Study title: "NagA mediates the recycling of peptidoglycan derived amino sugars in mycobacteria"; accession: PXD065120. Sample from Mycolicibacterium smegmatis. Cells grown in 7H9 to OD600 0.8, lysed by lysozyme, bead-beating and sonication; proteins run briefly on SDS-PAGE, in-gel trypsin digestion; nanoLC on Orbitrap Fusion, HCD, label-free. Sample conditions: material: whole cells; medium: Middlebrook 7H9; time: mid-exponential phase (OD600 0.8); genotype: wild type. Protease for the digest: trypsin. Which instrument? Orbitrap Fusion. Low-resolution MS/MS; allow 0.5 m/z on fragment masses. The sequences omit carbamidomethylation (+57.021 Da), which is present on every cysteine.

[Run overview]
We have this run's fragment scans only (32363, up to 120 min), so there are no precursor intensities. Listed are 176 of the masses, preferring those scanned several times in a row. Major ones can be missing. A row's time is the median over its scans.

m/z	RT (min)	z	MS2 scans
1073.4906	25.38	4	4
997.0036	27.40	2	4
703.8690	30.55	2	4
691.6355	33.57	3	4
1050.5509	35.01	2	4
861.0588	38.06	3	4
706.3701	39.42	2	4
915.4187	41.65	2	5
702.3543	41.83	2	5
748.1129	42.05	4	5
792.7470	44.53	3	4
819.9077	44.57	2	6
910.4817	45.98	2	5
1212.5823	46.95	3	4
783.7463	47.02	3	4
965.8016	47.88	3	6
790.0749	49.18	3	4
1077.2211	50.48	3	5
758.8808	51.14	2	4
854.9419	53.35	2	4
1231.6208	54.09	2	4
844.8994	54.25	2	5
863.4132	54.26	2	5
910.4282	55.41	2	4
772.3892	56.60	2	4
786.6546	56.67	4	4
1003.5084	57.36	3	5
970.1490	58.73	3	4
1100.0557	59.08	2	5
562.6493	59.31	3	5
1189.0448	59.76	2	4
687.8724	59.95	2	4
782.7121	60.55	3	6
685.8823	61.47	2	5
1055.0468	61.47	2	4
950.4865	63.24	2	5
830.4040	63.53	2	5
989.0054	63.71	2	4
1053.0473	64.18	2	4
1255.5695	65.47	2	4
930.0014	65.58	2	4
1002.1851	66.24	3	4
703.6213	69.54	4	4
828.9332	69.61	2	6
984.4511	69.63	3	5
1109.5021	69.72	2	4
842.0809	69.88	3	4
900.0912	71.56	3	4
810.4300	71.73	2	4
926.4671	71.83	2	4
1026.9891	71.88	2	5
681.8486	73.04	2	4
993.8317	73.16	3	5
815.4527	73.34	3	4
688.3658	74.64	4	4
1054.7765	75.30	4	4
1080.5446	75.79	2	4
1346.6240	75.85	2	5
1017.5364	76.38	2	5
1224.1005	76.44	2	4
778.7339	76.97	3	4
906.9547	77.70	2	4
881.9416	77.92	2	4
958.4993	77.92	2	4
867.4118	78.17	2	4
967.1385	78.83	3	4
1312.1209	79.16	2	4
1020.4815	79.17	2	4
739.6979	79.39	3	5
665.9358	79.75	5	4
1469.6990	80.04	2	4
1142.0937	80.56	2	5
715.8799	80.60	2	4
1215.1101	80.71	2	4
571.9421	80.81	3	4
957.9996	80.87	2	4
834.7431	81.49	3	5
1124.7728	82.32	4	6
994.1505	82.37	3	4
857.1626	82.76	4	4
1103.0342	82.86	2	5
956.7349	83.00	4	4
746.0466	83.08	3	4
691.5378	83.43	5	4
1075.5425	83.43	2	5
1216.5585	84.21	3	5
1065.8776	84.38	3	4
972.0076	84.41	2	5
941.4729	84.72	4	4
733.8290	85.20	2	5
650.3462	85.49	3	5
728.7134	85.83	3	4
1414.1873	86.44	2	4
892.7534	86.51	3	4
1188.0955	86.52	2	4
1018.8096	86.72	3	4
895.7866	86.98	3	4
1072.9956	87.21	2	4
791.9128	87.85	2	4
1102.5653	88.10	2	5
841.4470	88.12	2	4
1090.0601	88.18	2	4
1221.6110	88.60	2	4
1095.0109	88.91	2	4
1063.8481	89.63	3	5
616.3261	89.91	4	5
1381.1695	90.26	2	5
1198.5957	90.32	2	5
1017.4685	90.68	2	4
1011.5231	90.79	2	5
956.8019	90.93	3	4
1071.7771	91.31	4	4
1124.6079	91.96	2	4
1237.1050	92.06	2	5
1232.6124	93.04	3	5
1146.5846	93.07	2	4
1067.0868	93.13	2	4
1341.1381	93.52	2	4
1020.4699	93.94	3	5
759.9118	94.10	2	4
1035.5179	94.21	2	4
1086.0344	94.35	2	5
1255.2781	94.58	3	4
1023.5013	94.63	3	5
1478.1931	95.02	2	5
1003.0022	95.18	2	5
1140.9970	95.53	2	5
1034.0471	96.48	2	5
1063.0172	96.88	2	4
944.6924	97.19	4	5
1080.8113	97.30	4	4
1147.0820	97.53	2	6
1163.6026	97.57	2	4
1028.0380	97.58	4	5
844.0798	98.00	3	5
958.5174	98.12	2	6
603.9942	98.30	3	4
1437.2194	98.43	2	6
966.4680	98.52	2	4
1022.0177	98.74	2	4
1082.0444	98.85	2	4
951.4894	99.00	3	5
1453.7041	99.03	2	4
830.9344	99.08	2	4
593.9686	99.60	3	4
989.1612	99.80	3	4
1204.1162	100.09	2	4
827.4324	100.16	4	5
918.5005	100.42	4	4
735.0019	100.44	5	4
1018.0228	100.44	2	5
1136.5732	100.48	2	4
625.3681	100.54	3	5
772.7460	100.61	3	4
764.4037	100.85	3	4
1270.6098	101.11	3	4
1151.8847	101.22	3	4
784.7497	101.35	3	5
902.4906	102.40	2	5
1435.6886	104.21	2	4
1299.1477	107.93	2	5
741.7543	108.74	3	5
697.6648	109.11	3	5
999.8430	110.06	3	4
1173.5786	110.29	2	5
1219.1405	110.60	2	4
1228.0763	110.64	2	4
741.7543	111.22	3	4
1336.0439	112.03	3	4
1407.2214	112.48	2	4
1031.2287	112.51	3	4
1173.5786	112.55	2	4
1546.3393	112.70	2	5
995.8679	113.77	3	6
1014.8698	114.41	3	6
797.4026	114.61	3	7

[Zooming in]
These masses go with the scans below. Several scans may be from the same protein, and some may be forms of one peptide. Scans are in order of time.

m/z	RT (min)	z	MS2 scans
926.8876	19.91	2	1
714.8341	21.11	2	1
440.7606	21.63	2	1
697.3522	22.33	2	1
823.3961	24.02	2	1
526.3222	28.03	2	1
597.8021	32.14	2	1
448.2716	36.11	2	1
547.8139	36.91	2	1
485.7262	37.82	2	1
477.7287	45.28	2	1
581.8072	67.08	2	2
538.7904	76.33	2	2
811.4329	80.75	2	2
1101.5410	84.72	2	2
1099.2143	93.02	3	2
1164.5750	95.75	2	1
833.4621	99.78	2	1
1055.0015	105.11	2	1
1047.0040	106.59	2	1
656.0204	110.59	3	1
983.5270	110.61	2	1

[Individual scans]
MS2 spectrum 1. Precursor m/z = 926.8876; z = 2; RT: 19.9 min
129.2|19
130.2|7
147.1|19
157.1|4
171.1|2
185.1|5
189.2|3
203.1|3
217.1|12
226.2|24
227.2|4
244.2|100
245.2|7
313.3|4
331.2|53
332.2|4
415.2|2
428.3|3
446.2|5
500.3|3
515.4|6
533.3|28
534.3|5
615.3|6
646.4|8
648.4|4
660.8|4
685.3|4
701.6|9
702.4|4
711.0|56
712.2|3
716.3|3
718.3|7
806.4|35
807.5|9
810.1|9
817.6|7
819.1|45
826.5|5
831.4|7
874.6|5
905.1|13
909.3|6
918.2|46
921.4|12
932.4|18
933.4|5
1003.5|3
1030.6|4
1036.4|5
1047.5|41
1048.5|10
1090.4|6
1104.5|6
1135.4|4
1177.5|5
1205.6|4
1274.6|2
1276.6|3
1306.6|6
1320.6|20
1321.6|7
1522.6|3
Ions assigned:
- y1, 147.1
- y2, 244.2
- y3, 331.2
- y4, 446.2
- y5, 533.3
- y6, 648.4
- y8, 806.4
- y9, 921.4
- y10, 1036.4
- y11, 1135.4
- y12²⁺, 646.4
- y13²⁺, 711.0
- y15²⁺, 819.1
- b2, 217.1
- b6, 718.3
- b8, 932.4
- b9, 1047.5
- b10, 1104.5
- b11, 1205.6
- b12, 1320.6
- b14, 1522.6
- y1-H2O, 129.2
- y2-H2O, 226.2
- y3-H2O, 313.3
- y4-H2O, 428.3
- y12-NH3, 1274.6
- y15-H2O²⁺, 810.1
- b4-H2O, 415.2
- b9-NH3, 1030.6
- a2, 189.2
- a11, 1177.5
- precursor-H2O²⁺, 918.2
- y8+i, 807.5
- b8+i, 933.4
- b9+i, 1048.5
- b12+i, 1321.6
Plausible peptides:
* TDTDERVDDGTDSDSPK - 99%
Protein: DUF3039 domain-containing protein (MSMEI_2686, I7G9C9)

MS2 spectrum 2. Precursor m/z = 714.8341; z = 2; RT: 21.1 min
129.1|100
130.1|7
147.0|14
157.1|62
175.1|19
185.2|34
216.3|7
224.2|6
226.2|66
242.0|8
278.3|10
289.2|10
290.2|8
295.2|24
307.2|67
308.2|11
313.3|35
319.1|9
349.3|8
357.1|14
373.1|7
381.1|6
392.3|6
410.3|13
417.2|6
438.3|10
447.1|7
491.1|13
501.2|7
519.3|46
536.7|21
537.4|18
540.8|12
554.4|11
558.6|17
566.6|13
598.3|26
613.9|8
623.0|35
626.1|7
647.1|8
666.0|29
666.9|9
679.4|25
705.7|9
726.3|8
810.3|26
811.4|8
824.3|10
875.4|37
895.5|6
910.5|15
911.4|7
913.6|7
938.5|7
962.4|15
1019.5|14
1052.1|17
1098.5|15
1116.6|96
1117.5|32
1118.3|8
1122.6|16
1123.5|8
Ions assigned:
- y1, 147.0
- y2, 307.2
- y4, 519.3
- y5, 679.4
- y7, 875.4
- y7²⁺, 438.3
- y8, 962.4
- y9, 1019.5
- y10, 1116.6
- y11²⁺, 623.0
- b2, 185.2
- b3, 313.3
- b4, 410.3
- b6, 554.4
- b9, 910.5
- b11, 1122.6
- y1-H2O, 129.1
- y2-H2O, 289.2
- y10-H2O, 1098.5
- y11-H2O²⁺, 613.9
- b3-H2O, 295.2
- b4-H2O, 392.3
- a2, 157.1
- precursor-H2O²⁺, 705.7
- b9+i, 911.4
- y10+i, 1117.5
- b11+i, 1123.5
Plausible peptides:
* SPKPGSPVCPDCK - 99%
Protein: DUF3039 domain-containing protein (MSMEI_2686, I7G9C9)

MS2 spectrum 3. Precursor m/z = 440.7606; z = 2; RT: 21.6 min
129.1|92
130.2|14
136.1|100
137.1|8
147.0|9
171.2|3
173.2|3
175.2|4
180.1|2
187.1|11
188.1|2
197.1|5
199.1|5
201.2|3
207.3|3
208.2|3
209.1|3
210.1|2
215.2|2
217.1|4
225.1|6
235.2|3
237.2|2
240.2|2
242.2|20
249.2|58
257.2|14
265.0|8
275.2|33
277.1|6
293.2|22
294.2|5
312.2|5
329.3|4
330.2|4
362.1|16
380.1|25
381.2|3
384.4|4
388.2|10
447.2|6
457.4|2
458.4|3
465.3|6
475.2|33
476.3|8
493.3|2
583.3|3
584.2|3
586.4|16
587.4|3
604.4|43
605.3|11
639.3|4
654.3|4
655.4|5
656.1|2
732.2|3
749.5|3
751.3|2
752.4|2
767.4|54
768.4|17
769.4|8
Ions assigned:
- y1, 147.0
- y2, 275.2
- y3, 388.2
- y4, 475.2
- y5, 604.4
- y6, 767.4
- b2, 277.1
- b4, 493.3
- y1-H2O, 129.1
- y2-H2O, 257.2
- y6-H2O, 749.5
- a2, 249.2
- imm Y, 136.1
- y4+i, 476.3
- y5+i, 605.3
- y6+i, 768.4
Plausible peptides:
* IYESLKK - 99%
Protein: DUF3039 domain-containing protein (MSMEI_2686, I7G9C9)

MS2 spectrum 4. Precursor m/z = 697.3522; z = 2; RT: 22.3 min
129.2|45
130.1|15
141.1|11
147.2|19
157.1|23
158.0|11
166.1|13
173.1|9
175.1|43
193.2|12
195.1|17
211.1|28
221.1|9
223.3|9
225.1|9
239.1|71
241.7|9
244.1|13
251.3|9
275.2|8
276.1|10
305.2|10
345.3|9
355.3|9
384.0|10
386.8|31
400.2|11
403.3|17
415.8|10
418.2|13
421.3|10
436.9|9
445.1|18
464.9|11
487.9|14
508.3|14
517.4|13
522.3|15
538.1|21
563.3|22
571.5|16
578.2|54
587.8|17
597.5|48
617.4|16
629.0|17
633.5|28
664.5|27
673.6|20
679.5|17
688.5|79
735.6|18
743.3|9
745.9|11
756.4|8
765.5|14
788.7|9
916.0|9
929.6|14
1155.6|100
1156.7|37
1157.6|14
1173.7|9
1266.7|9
Ions assigned:
- y1, 175.1
- y4, 418.2
- y5, 517.4
- y6, 664.5
- y7, 735.6
- y8²⁺, 436.9
- y9, 929.6
- y11, 1155.6
- y11²⁺, 578.2
- y12²⁺, 629.0
- b2, 239.1
- b5, 522.3
- y1-H2O, 157.1
- b2-H2O, 221.1
- a2, 211.1
- precursor-H2O²⁺, 688.5
- y11+i, 1156.7
Plausible peptides:
* HTPEGHAFVATAR - 99%
Protein: Enoyl-CoA hydratase EchA4 (echA4, I7FG23)

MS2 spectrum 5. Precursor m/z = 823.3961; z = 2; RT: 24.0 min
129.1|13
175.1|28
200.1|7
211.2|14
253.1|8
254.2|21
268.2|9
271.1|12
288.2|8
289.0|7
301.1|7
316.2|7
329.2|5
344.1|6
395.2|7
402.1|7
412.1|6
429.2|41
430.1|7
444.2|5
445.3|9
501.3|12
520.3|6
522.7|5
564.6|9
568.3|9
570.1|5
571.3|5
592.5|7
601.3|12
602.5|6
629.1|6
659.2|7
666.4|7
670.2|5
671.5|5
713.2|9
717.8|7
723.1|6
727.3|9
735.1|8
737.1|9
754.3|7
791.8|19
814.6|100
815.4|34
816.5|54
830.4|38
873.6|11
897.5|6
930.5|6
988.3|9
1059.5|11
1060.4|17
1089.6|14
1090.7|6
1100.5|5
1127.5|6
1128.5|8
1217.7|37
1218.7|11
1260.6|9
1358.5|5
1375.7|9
Ions assigned:
- y1, 175.1
- y2, 288.2
- y7, 816.5
- b7, 830.4
- b12, 1358.5
- y2-NH3, 271.1
- y8-H2O, 897.5
- b6-H2O, 713.2
- precursor-H2O²⁺, 814.6
Plausible peptides:
* M(+15.99)PDEIEVRAEGDIR - 90%
Protein: Enoyl-CoA hydratase/isomerase (MSMEI_4748, I7G674)

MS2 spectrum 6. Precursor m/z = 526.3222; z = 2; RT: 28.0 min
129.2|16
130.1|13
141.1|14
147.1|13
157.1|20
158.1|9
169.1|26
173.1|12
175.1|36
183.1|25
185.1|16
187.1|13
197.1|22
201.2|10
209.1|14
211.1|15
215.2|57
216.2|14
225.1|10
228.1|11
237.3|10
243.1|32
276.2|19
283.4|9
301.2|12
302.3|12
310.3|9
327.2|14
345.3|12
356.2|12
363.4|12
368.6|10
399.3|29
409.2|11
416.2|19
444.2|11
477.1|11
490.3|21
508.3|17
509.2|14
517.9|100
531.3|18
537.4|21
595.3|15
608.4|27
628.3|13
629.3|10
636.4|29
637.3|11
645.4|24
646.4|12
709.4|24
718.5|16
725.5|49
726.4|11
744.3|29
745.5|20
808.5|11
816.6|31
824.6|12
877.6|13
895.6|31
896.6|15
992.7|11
Ions assigned:
- y1, 175.1
- y4, 416.2
- y6, 628.3
- y7, 725.5
- y7²⁺, 363.4
- y8, 824.6
- y9, 895.6
- b2, 228.1
- b3, 327.2
- b5, 537.4
- b6, 636.4
- b9, 877.6
- y1-H2O, 157.1
- y3-H2O, 301.2
- y4-NH3, 399.3
- b2-NH3, 211.1
- a1, 129.2
- b6+i, 637.3
- y7+i, 726.4
- y9+i, 896.6
Plausible peptides:
* RAVPLVPSGR - 99%
Protein: PLP-dependent aminotransferases (MSMEG_5725, A0R470)

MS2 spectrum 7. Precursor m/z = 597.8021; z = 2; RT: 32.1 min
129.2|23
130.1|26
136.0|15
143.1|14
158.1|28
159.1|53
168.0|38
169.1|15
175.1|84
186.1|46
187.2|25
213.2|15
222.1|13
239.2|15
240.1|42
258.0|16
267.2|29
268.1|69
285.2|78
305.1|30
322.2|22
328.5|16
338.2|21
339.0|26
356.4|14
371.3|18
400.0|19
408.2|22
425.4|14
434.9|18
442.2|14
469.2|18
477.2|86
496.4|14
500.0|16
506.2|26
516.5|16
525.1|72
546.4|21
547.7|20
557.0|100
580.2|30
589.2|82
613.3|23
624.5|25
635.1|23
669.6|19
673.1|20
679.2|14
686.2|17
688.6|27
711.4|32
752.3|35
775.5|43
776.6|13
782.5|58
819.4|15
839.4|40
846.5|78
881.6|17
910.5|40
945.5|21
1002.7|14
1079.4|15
Ions assigned:
- y1, 175.1
- y2, 322.2
- y4, 506.2
- y6, 752.3
- y7, 839.4
- y8, 910.5
- b2, 186.1
- b3, 285.2
- y2-NH3, 305.1
- b3-H2O, 267.2
- b3-NH3, 268.1
- b4-H2O, 338.2
- a2 or y1-NH3, 158.1
- precursor-H2O²⁺, 589.2
Plausible peptides:
* QGVASVM(+15.99)AIM(+15.99)R - 99%
Protein: Choloylglycine hydrolase, putative (MSMEG_5454, A0R3F5)

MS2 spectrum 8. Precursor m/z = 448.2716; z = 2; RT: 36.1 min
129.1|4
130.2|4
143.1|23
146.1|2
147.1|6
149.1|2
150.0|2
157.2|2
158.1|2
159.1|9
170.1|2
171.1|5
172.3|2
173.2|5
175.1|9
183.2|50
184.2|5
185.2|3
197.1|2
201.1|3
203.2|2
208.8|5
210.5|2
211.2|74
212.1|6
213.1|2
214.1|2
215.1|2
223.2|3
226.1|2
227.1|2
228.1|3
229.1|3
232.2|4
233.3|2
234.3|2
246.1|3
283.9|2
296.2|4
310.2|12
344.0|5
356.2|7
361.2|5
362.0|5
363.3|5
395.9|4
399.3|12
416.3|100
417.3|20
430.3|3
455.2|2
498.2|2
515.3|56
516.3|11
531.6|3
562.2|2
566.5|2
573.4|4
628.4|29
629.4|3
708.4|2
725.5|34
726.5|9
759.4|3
Against scan 6, this peptide measures about 156.10 Da lighter. The peaks in common include that scan's y1, y4, y6 and y7. Moved by the same mass: scan 6's b3 to 171.1 (b2 here).
Ions assigned:
- y1, 175.1
- y2, 232.2
- y4, 416.3
- y5, 515.3
- y6, 628.4
- y7, 725.5
- b2, 171.1
- y1-H2O, 157.2
- y4-NH3, 399.3
- a2, 143.1
- y4+i, 417.3
- y5+i, 516.3
- y6+i, 629.4
- y7+i, 726.5
Plausible peptides:
* AVPLVPSGR - 99%
Protein: PLP-dependent aminotransferases (MSMEG_5725, A0R470)

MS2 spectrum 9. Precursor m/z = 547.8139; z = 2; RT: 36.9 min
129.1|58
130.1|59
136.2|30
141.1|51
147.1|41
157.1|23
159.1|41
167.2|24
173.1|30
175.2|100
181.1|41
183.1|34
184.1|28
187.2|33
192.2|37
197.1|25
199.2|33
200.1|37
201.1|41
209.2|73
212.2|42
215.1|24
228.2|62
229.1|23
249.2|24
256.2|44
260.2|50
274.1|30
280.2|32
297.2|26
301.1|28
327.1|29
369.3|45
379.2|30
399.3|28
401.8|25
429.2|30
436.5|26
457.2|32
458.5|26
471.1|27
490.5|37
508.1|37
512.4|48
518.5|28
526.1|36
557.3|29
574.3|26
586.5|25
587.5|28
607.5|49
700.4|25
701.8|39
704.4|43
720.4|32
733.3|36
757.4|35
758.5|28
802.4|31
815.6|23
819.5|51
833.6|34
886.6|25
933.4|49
Ions assigned:
- y1, 147.1
- y2, 260.2
- y5, 587.5
- y6, 700.4
- y7, 815.6
- y8, 886.6
- y9²⁺, 512.4
- b2, 209.2
- b3, 280.2
- y1-H2O, 129.1
- y7-H2O²⁺, 399.3
- a2, 181.1
Plausible peptides:
* AHADLVVELK - 99%
Protein: PAS/PAC sensor protein (MSMEI_2139, I7G7G9)

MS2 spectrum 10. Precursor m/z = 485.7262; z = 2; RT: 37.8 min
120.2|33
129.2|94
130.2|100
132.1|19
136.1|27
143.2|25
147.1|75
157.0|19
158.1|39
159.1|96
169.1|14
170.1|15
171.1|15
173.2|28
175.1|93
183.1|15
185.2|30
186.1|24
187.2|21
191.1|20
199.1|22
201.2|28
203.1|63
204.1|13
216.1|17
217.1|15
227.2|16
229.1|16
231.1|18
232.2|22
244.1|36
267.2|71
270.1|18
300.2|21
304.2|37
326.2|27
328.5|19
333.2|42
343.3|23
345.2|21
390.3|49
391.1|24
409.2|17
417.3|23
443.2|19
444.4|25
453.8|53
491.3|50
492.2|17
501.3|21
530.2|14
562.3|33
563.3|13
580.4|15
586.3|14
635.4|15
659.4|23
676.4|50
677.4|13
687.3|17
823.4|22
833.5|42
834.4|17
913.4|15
Ions assigned:
- y1, 147.1
- y2, 333.2
- y3, 390.3
- y4, 491.3
- y5, 562.3
- y6, 676.4
- y7, 823.4
- b3, 409.2
- y1-H2O, 129.2
- y6-NH3, 659.4
- a2, 267.2
- imm F, 120.2
- imm W, 159.1
- y4+i, 492.2
- y5+i, 563.3
- y6+i, 677.4
Plausible peptides:
* M(+15.99)FNATGWK - 99%
Protein: PLP-dependent aminotransferases (MSMEG_5725, A0R470)

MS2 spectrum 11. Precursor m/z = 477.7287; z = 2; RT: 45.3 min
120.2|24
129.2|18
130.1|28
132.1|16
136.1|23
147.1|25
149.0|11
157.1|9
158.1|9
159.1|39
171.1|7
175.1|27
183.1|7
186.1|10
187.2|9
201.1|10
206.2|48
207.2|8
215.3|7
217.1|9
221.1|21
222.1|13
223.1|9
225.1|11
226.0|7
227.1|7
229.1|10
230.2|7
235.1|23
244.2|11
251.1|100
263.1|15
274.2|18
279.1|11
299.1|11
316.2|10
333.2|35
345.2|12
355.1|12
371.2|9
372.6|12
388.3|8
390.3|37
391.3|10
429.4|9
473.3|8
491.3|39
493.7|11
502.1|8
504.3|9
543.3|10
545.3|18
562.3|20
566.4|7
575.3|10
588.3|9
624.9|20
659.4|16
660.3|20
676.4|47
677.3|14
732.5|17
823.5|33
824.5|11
Against scan 10, this peptide measures about 16.00 Da lighter. The peaks in common include scan 10's y1, y2, y3, y4, y5, y6 and y7.
Ions assigned:
- y1, 147.1
- y2, 333.2
- y3, 390.3
- y4, 491.3
- y5, 562.3
- y6, 676.4
- y7, 823.5
- b2, 279.1
- y1-NH3, 130.1
- y2-NH3, 316.2
- y4-H2O, 473.3
- y5-NH3, 545.3
- a2, 251.1
- imm F, 120.2
- imm W, 159.1
- y3+i, 391.3
- y6+i, 677.3
- y7+i, 824.5
Plausible peptides:
* MFNATGWK - 99%
Protein: PLP-dependent aminotransferases (MSMEG_5725, A0R470)

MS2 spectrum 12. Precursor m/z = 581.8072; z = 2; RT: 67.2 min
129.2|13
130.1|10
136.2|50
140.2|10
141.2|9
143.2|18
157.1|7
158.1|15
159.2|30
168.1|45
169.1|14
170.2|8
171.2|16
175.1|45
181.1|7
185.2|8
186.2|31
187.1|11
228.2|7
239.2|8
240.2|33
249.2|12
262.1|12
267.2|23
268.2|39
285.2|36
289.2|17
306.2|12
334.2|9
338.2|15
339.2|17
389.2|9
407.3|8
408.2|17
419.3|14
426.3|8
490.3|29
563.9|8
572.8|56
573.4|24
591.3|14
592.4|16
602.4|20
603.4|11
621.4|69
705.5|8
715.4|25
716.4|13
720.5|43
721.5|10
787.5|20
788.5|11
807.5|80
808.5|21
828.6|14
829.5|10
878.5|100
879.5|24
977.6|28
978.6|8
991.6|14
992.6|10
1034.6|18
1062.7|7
Relative to scan 7, the neutral mass is about 31.99 Da lighter. The peaks in common include scan 7's b2, b3 and y1. Moved by the same mass: that scan's y6 to 720.5, y7 to 807.5, y8 to 878.5.
Ions assigned:
- y1, 175.1
- y2, 306.2
- y3, 419.3
- y4, 490.3
- y5, 621.4
- y6, 720.5
- y7, 807.5
- y8, 878.5
- y9, 977.6
- y10, 1034.6
- b2, 186.2
- b3, 285.2
- y1-H2O, 157.1
- y2-NH3, 289.2
- b2-H2O, 168.1
- b3-H2O, 267.2
- b3-NH3, 268.2
- b4-H2O, 338.2
- b4-NH3, 339.2
- b5-NH3, 426.3
- a2 or y1-NH3, 158.1
- precursor-H2O²⁺, 572.8
- y6+i, 721.5
- y7+i, 808.5
- y8+i, 879.5
- y9+i, 978.6
Plausible peptides:
* QGVASVMAIMR - 99%
Protein: Choloylglycine hydrolase, putative (MSMEG_5454, A0R3F5)

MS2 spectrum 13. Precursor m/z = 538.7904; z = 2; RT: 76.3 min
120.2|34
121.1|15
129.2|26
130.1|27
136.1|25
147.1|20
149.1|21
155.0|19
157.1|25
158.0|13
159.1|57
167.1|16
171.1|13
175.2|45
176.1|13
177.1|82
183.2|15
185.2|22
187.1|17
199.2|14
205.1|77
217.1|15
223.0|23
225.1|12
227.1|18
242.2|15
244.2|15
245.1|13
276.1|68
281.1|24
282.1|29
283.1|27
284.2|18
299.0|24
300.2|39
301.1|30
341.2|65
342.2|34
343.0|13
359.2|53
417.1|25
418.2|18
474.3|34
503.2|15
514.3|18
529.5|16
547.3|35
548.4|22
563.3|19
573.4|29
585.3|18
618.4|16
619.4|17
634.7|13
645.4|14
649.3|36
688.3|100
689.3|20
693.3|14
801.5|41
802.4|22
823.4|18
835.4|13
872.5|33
Ions assigned:
- y1, 175.2
- y3, 359.2
- y4, 474.3
- y5, 573.4
- y6, 688.3
- y7, 801.5
- y8, 872.5
- b2, 205.1
- b3, 276.1
- y1-H2O, 157.1
- y3-H2O, 341.2
- b2-H2O, 187.1
- b6-H2O, 585.3
- a2, 177.1
- imm F, 120.2
- y6+i, 689.3
- y7+i, 802.4
Plausible peptides:
* GFAIDVDALR - 99%
Protein: PLP-dependent aminotransferases (MSMEG_5725, A0R470)

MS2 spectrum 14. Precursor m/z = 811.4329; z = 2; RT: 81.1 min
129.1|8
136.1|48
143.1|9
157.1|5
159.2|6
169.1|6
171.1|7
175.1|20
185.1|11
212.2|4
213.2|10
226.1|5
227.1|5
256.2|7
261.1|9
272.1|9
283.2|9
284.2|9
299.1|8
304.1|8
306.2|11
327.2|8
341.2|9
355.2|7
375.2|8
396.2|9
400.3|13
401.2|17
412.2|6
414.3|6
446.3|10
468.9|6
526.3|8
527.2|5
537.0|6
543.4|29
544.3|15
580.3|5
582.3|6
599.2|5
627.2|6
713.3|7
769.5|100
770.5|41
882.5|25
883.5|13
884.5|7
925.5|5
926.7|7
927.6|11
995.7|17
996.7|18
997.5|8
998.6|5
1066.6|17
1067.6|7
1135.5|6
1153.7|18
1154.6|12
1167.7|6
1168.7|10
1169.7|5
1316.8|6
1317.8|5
Ions assigned:
- y1, 175.1
- y4, 446.3
- y5, 543.4
- y7, 769.5
- y8, 882.5
- y9, 995.7
- y10, 1066.6
- y11, 1153.7
- y12, 1316.8
- b2, 143.1
- b3, 306.2
- b6, 627.2
- y1-H2O, 157.1
- y3-H2O, 327.2
- y5-NH3, 526.3
- a6, 599.2
- imm Y, 136.1
- y7+i, 770.5
- y8+i, 883.5
- y10+i, 1067.6
- y11+i, 1154.6
- y12+i, 1317.8
Plausible peptides:
* AAYYSALLPEPTGIR - 99%
Protein: Choloylglycine hydrolase, putative (MSMEG_5454, A0R3F5)

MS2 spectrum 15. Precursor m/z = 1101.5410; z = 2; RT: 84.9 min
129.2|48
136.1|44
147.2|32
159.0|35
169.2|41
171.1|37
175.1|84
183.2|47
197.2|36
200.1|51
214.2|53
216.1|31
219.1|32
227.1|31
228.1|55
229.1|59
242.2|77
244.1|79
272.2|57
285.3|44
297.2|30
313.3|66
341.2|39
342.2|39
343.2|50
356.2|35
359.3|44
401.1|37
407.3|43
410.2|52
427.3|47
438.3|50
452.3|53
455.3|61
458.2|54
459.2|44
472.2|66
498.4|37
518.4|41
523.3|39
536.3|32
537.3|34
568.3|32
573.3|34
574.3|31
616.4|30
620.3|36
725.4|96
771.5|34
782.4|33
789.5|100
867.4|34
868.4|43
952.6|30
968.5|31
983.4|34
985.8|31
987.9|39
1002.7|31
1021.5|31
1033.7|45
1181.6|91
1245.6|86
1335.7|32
Ions assigned:
- y1, 147.2
- y3, 407.3
- y4, 536.3
- y7, 789.5
- y9, 1033.7
- y11, 1245.6
- b2, 171.1
- b3, 242.2
- b4, 341.2
- b5, 455.3
- b6, 568.3
- b5-NH3, 438.3
- a3, 214.2
- y13²⁺ or a8, 725.4
Plausible peptides:
* LGAVNLGQGFPDEDGPVEM(+15.99)LK - 99%
Protein: PLP-dependent aminotransferases (MSMEG_5725, A0R470)

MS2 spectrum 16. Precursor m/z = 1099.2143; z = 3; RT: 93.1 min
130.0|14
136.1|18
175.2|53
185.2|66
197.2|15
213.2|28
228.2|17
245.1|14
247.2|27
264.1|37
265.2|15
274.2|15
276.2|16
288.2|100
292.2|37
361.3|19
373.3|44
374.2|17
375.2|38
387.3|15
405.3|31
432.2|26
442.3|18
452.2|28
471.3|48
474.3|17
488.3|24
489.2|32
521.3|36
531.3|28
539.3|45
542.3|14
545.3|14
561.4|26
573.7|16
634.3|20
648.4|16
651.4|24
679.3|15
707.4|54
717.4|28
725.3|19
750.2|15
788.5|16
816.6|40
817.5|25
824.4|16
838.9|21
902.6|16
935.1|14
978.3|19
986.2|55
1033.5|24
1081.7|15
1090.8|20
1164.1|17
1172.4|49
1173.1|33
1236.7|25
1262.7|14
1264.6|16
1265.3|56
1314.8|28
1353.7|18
Ions assigned:
- y1, 175.2
- y2, 288.2
- y4, 474.3
- y7, 816.6
- y18²⁺, 986.2
- y21²⁺, 1172.4
- y24²⁺, 1264.6
- b2, 292.2
- b3, 405.3
- b2-H2O, 274.2
- b3-H2O, 387.3
- b4-H2O, 488.3
- b5-H2O, 651.4
- b10-NH3, 1033.5
- a2, 264.1
- imm Y, 136.1
- y7+i, 817.5
Plausible peptides:
* QYLTYVGGAPFQPAVAHALNHEDGWVADLR - 90%
Protein: PLP-dependent aminotransferases (MSMEG_5725, A0R470)

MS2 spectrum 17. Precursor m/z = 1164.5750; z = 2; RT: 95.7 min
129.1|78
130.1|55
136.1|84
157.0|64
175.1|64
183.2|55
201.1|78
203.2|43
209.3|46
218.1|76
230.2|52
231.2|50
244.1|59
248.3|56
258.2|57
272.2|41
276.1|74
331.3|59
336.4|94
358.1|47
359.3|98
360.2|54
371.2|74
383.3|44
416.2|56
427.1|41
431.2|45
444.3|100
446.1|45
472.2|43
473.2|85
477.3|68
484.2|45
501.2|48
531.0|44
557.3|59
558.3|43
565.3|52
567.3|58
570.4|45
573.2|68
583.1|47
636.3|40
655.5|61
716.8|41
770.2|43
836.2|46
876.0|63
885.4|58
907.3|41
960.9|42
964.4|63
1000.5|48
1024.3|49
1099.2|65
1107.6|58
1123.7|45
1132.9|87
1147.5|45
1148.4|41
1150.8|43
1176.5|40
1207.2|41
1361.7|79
Ions assigned:
- y2, 218.1
- y3, 331.3
- y4, 444.3
- y8, 885.4
- y9, 1000.5
- y12, 1361.7
- b2, 276.1
- y1-H2O, 129.1
- b4-H2O, 472.2
- b4-NH3, 473.2
- b10-H2O, 1147.5
- imm Y, 136.1
- b10-H2O+i, 1148.4
Plausible peptides:
* QFTLM(+15.99)TNDPTYDEQLALLAK - 90%
Protein: Choloylglycine hydrolase, putative (MSMEG_5454, A0R3F5)

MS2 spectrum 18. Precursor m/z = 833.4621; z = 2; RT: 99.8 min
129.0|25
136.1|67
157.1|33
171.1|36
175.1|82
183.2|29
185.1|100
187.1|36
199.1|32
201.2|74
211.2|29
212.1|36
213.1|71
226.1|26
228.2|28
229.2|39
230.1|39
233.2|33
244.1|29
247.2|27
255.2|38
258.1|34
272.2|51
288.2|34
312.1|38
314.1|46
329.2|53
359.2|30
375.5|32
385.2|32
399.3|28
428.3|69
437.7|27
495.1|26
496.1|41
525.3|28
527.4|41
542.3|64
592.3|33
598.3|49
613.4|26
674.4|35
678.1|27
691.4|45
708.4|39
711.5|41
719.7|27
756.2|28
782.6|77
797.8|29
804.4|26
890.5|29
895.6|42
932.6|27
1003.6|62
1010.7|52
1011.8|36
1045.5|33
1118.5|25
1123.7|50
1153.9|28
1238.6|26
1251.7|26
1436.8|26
Ions assigned:
- y1, 175.1
- y2, 272.2
- y3, 385.2
- y5, 527.4
- y6, 598.3
- y7, 711.5
- y8, 782.6
- y9, 895.6
- y10, 1010.7
- y11, 1123.7
- y12, 1238.6
- y14, 1436.8
- b2, 230.1
- b4, 428.3
- y1-H2O, 157.1
- b2-H2O, 212.1
- b2-NH3, 213.1
- b5-H2O, 525.3
- y10+i, 1011.8
Plausible peptides:
* QTPTDLDIALAAAIPR - 99%
Protein: Homotrimeric NAD(P)H:flavin mononucleotide oxidoreductase (MSMEG_3955, A0QZA6)

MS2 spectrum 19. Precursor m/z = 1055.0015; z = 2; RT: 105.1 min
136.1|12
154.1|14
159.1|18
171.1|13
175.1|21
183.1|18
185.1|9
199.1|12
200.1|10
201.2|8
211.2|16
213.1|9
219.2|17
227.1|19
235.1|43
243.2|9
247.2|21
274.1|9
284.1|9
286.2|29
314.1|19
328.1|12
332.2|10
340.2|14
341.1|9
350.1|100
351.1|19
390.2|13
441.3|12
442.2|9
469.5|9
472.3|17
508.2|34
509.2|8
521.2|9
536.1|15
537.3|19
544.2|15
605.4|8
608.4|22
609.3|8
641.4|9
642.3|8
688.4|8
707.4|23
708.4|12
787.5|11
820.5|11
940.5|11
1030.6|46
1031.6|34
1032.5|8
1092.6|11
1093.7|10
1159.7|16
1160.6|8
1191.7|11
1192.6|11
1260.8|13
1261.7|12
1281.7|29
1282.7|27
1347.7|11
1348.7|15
Ions assigned:
- y1, 175.1
- y4, 390.2
- y5, 537.3
- y6, 608.4
- y7, 707.4
- y8, 820.5
- y10, 1030.6
- y11, 1159.7
- y12, 1260.8
- y13, 1347.7
- y15²⁺, 787.5
- b2, 235.1
- b3, 350.1
- b4, 536.1
- b3-H2O, 332.2
- a4, 508.2
- imm W, 159.1
- b3+i, 351.1
- y6+i, 609.3
- y7+i, 708.4
- y10+i, 1031.6
- y11+i, 1160.6
- y12+i, 1261.7
Plausible peptides:
* SM(+15.99)DWPESTEPLIVAFASGR - 99%
Protein: Choloylglycine hydrolase, putative (MSMEG_5454, A0R3F5)

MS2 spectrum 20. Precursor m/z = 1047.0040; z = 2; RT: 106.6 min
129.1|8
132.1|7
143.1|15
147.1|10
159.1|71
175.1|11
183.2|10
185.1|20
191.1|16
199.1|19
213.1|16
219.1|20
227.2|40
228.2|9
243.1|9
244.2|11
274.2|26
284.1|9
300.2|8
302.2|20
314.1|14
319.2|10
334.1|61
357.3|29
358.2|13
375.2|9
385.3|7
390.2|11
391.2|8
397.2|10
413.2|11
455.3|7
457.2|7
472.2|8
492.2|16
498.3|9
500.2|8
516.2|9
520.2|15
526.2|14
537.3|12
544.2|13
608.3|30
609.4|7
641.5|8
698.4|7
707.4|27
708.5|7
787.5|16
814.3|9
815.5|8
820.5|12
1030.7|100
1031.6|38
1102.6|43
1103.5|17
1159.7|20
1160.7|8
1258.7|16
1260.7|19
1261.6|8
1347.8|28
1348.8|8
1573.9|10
Compared with scan 19, this peptide measures about 16.00 Da lighter. Recurring here: that scan's y6, y7, y8, y10, y11, y12, y13 and y15²⁺. Shifted by that mass: that scan's b2 to 219.1, b3 to 334.1, b4 to 520.2.
Ions assigned:
- y1, 175.1
- y3, 319.2
- y4, 390.2
- y5, 537.3
- y6, 608.3
- y7, 707.4
- y8, 820.5
- y10, 1030.7
- y11, 1159.7
- y12, 1260.7
- y13, 1347.8
- y15, 1573.9
- y15²⁺, 787.5
- b2, 219.1
- b3, 334.1
- b4, 520.2
- y3-NH3, 302.2
- a2, 191.1
- a4, 492.2
- imm W, 159.1
- y6+i, 609.4
- y7+i, 708.5
- y10+i, 1031.6
- y11+i, 1160.7
- y12+i, 1261.6
- y13+i, 1348.8
Plausible peptides:
* SMDWPESTEPLIVAFASGR - 99%
Protein: Choloylglycine hydrolase, putative (MSMEG_5454, A0R3F5)

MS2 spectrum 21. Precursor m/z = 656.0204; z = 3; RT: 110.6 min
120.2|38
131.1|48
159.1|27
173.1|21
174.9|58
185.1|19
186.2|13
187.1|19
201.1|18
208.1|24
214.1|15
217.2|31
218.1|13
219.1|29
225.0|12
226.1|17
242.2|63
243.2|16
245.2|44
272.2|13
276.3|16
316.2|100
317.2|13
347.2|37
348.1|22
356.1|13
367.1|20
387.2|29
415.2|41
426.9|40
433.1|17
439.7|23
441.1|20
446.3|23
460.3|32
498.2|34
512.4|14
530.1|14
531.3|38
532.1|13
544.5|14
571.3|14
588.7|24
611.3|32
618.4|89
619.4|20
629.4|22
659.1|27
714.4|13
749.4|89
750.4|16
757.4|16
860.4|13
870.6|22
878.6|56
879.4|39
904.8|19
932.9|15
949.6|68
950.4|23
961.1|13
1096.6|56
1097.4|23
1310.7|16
Ions assigned:
- y1, 174.9
- y2, 276.3
- y3, 347.2
- y4, 460.3
- y5, 531.3
- y6, 618.4
- y7, 749.4
- y8, 878.6
- y8²⁺, 439.7
- y9, 949.6
- y10, 1096.6
- y12, 1310.7
- b2, 242.2
- b7, 757.4
- b8, 870.6
- y8-H2O, 860.4
- b2-NH3, 225.0
- a2, 214.1
- imm F, 120.2
- y6+i, 619.4
- y7+i, 750.4
- y8+i, 879.4
- y9+i, 950.4
- y10+i, 1097.4
Plausible peptides:
* LQPFAVTIFAEMSALATR - 99%
Protein: PLP-dependent aminotransferases (MSMEG_5725, A0R470)

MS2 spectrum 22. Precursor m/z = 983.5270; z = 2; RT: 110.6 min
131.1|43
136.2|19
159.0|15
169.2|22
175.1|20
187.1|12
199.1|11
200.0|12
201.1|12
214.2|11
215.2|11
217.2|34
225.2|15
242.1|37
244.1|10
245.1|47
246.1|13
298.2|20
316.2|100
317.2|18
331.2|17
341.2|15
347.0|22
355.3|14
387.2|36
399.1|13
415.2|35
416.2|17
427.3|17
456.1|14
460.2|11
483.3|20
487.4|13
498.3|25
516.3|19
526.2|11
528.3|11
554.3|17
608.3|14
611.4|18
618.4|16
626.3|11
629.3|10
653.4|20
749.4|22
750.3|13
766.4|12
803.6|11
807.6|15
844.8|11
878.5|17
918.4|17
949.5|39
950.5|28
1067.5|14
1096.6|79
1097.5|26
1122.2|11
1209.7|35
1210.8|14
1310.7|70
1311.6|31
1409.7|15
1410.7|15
Same neutral mass as scan 21, in a different charge state and at about the same time. The peaks in common include that scan's y1, y4, y6, y7, y8, y9, y10 and y12.
Ions assigned:
- y1, 175.1
- y4, 460.2
- y6, 618.4
- y7, 749.4
- y8, 878.5
- y9, 949.5
- y10, 1096.6
- y11, 1209.7
- y12, 1310.7
- y13, 1409.7
- b2, 242.1
- b2-NH3, 225.2
- a2, 214.2
- y7+i, 750.3
- y9+i, 950.5
- y10+i, 1097.5
- y11+i, 1210.8
- y12+i, 1311.6
- y13+i, 1410.7
Plausible peptides:
* LQPFAVTIFAEMSALATR - 99%
Protein: PLP-dependent aminotransferases (MSMEG_5725, A0R470)

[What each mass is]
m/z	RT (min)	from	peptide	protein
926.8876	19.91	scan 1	TDTDERVDDGTDSDSPK	DUF3039 domain-containing protein (I7G9C9)
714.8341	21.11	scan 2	SPKPGSPVCPDCK	DUF3039 domain-containing protein (I7G9C9)
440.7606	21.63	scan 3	IYESLKK	DUF3039 domain-containing protein (I7G9C9)
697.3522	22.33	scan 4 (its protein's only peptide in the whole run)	HTPEGHAFVATAR	echA4 (rests on one peptide)
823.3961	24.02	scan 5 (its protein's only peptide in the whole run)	M(+15.99)PDEIEVRAEGDIR	Enoyl-CoA hydratase/isomerase (I7G674) (rests on one peptide)
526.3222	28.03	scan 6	RAVPLVPSGR	PLP-dependent aminotransferases (A0R470)
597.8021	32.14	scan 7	QGVASVM(+15.99)AIM(+15.99)R	Choloylglycine hydrolase, putative (A0R3F5)
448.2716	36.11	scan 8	AVPLVPSGR	PLP-dependent aminotransferases (A0R470)
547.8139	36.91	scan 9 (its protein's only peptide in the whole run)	AHADLVVELK	PAS/PAC sensor protein (I7G7G9) (rests on one peptide)
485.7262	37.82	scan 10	M(+15.99)FNATGWK	PLP-dependent aminotransferases (A0R470)
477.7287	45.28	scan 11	MFNATGWK	PLP-dependent aminotransferases (A0R470)
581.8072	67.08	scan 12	QGVASVMAIMR	Choloylglycine hydrolase, putative (A0R3F5)
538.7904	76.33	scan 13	GFAIDVDALR	PLP-dependent aminotransferases (A0R470)
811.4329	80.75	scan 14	AAYYSALLPEPTGIR	Choloylglycine hydrolase, putative (A0R3F5)
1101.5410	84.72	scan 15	LGAVNLGQGFPDEDGPVEM(+15.99)LK	PLP-dependent aminotransferases (A0R470)
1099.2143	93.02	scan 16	QYLTYVGGAPFQPAVAHALNHEDGWVADLR	PLP-dependent aminotransferases (A0R470)
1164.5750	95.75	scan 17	QFTLM(+15.99)TNDPTYDEQLALLAK	Choloylglycine hydrolase, putative (A0R3F5)
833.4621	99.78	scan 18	QTPTDLDIALAAAIPR	Homotrimeric NAD(P)H:flavin mononucleotide oxidoreductase (A0QZA6)
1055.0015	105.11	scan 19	SM(+15.99)DWPESTEPLIVAFASGR	Choloylglycine hydrolase, putative (A0R3F5)
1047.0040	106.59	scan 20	SMDWPESTEPLIVAFASGR	Choloylglycine hydrolase, putative (A0R3F5)
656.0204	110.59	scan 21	LQPFAVTIFAEMSALATR	PLP-dependent aminotransferases (A0R470)
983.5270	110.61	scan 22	LQPFAVTIFAEMSALATR	PLP-dependent aminotransferases (A0R470)

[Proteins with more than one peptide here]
- Scans 1, 2 and 3: 3 peptides of DUF3039 domain-containing protein (MSMEI_2686, I7G9C9). These scans cover residues 11-27, 60-72 and 74-80 of its 80 residues.
- Scans 6, 8, 10, 11, 13, 15, 16, 21 and 22: 7 peptides of PLP-dependent aminotransferases (MSMEG_5725, A0R470). These scans cover residues 6-44, 134-153, 233-240 and 259-288 of its 390 residues.
- Scans 7, 12, 14, 17, 19 and 20: 4 peptides of Choloylglycine hydrolase, putative (MSMEG_5454, A0R3F5). These scans cover residues 19-37, 172-191 and 216-241 of its 323 residues.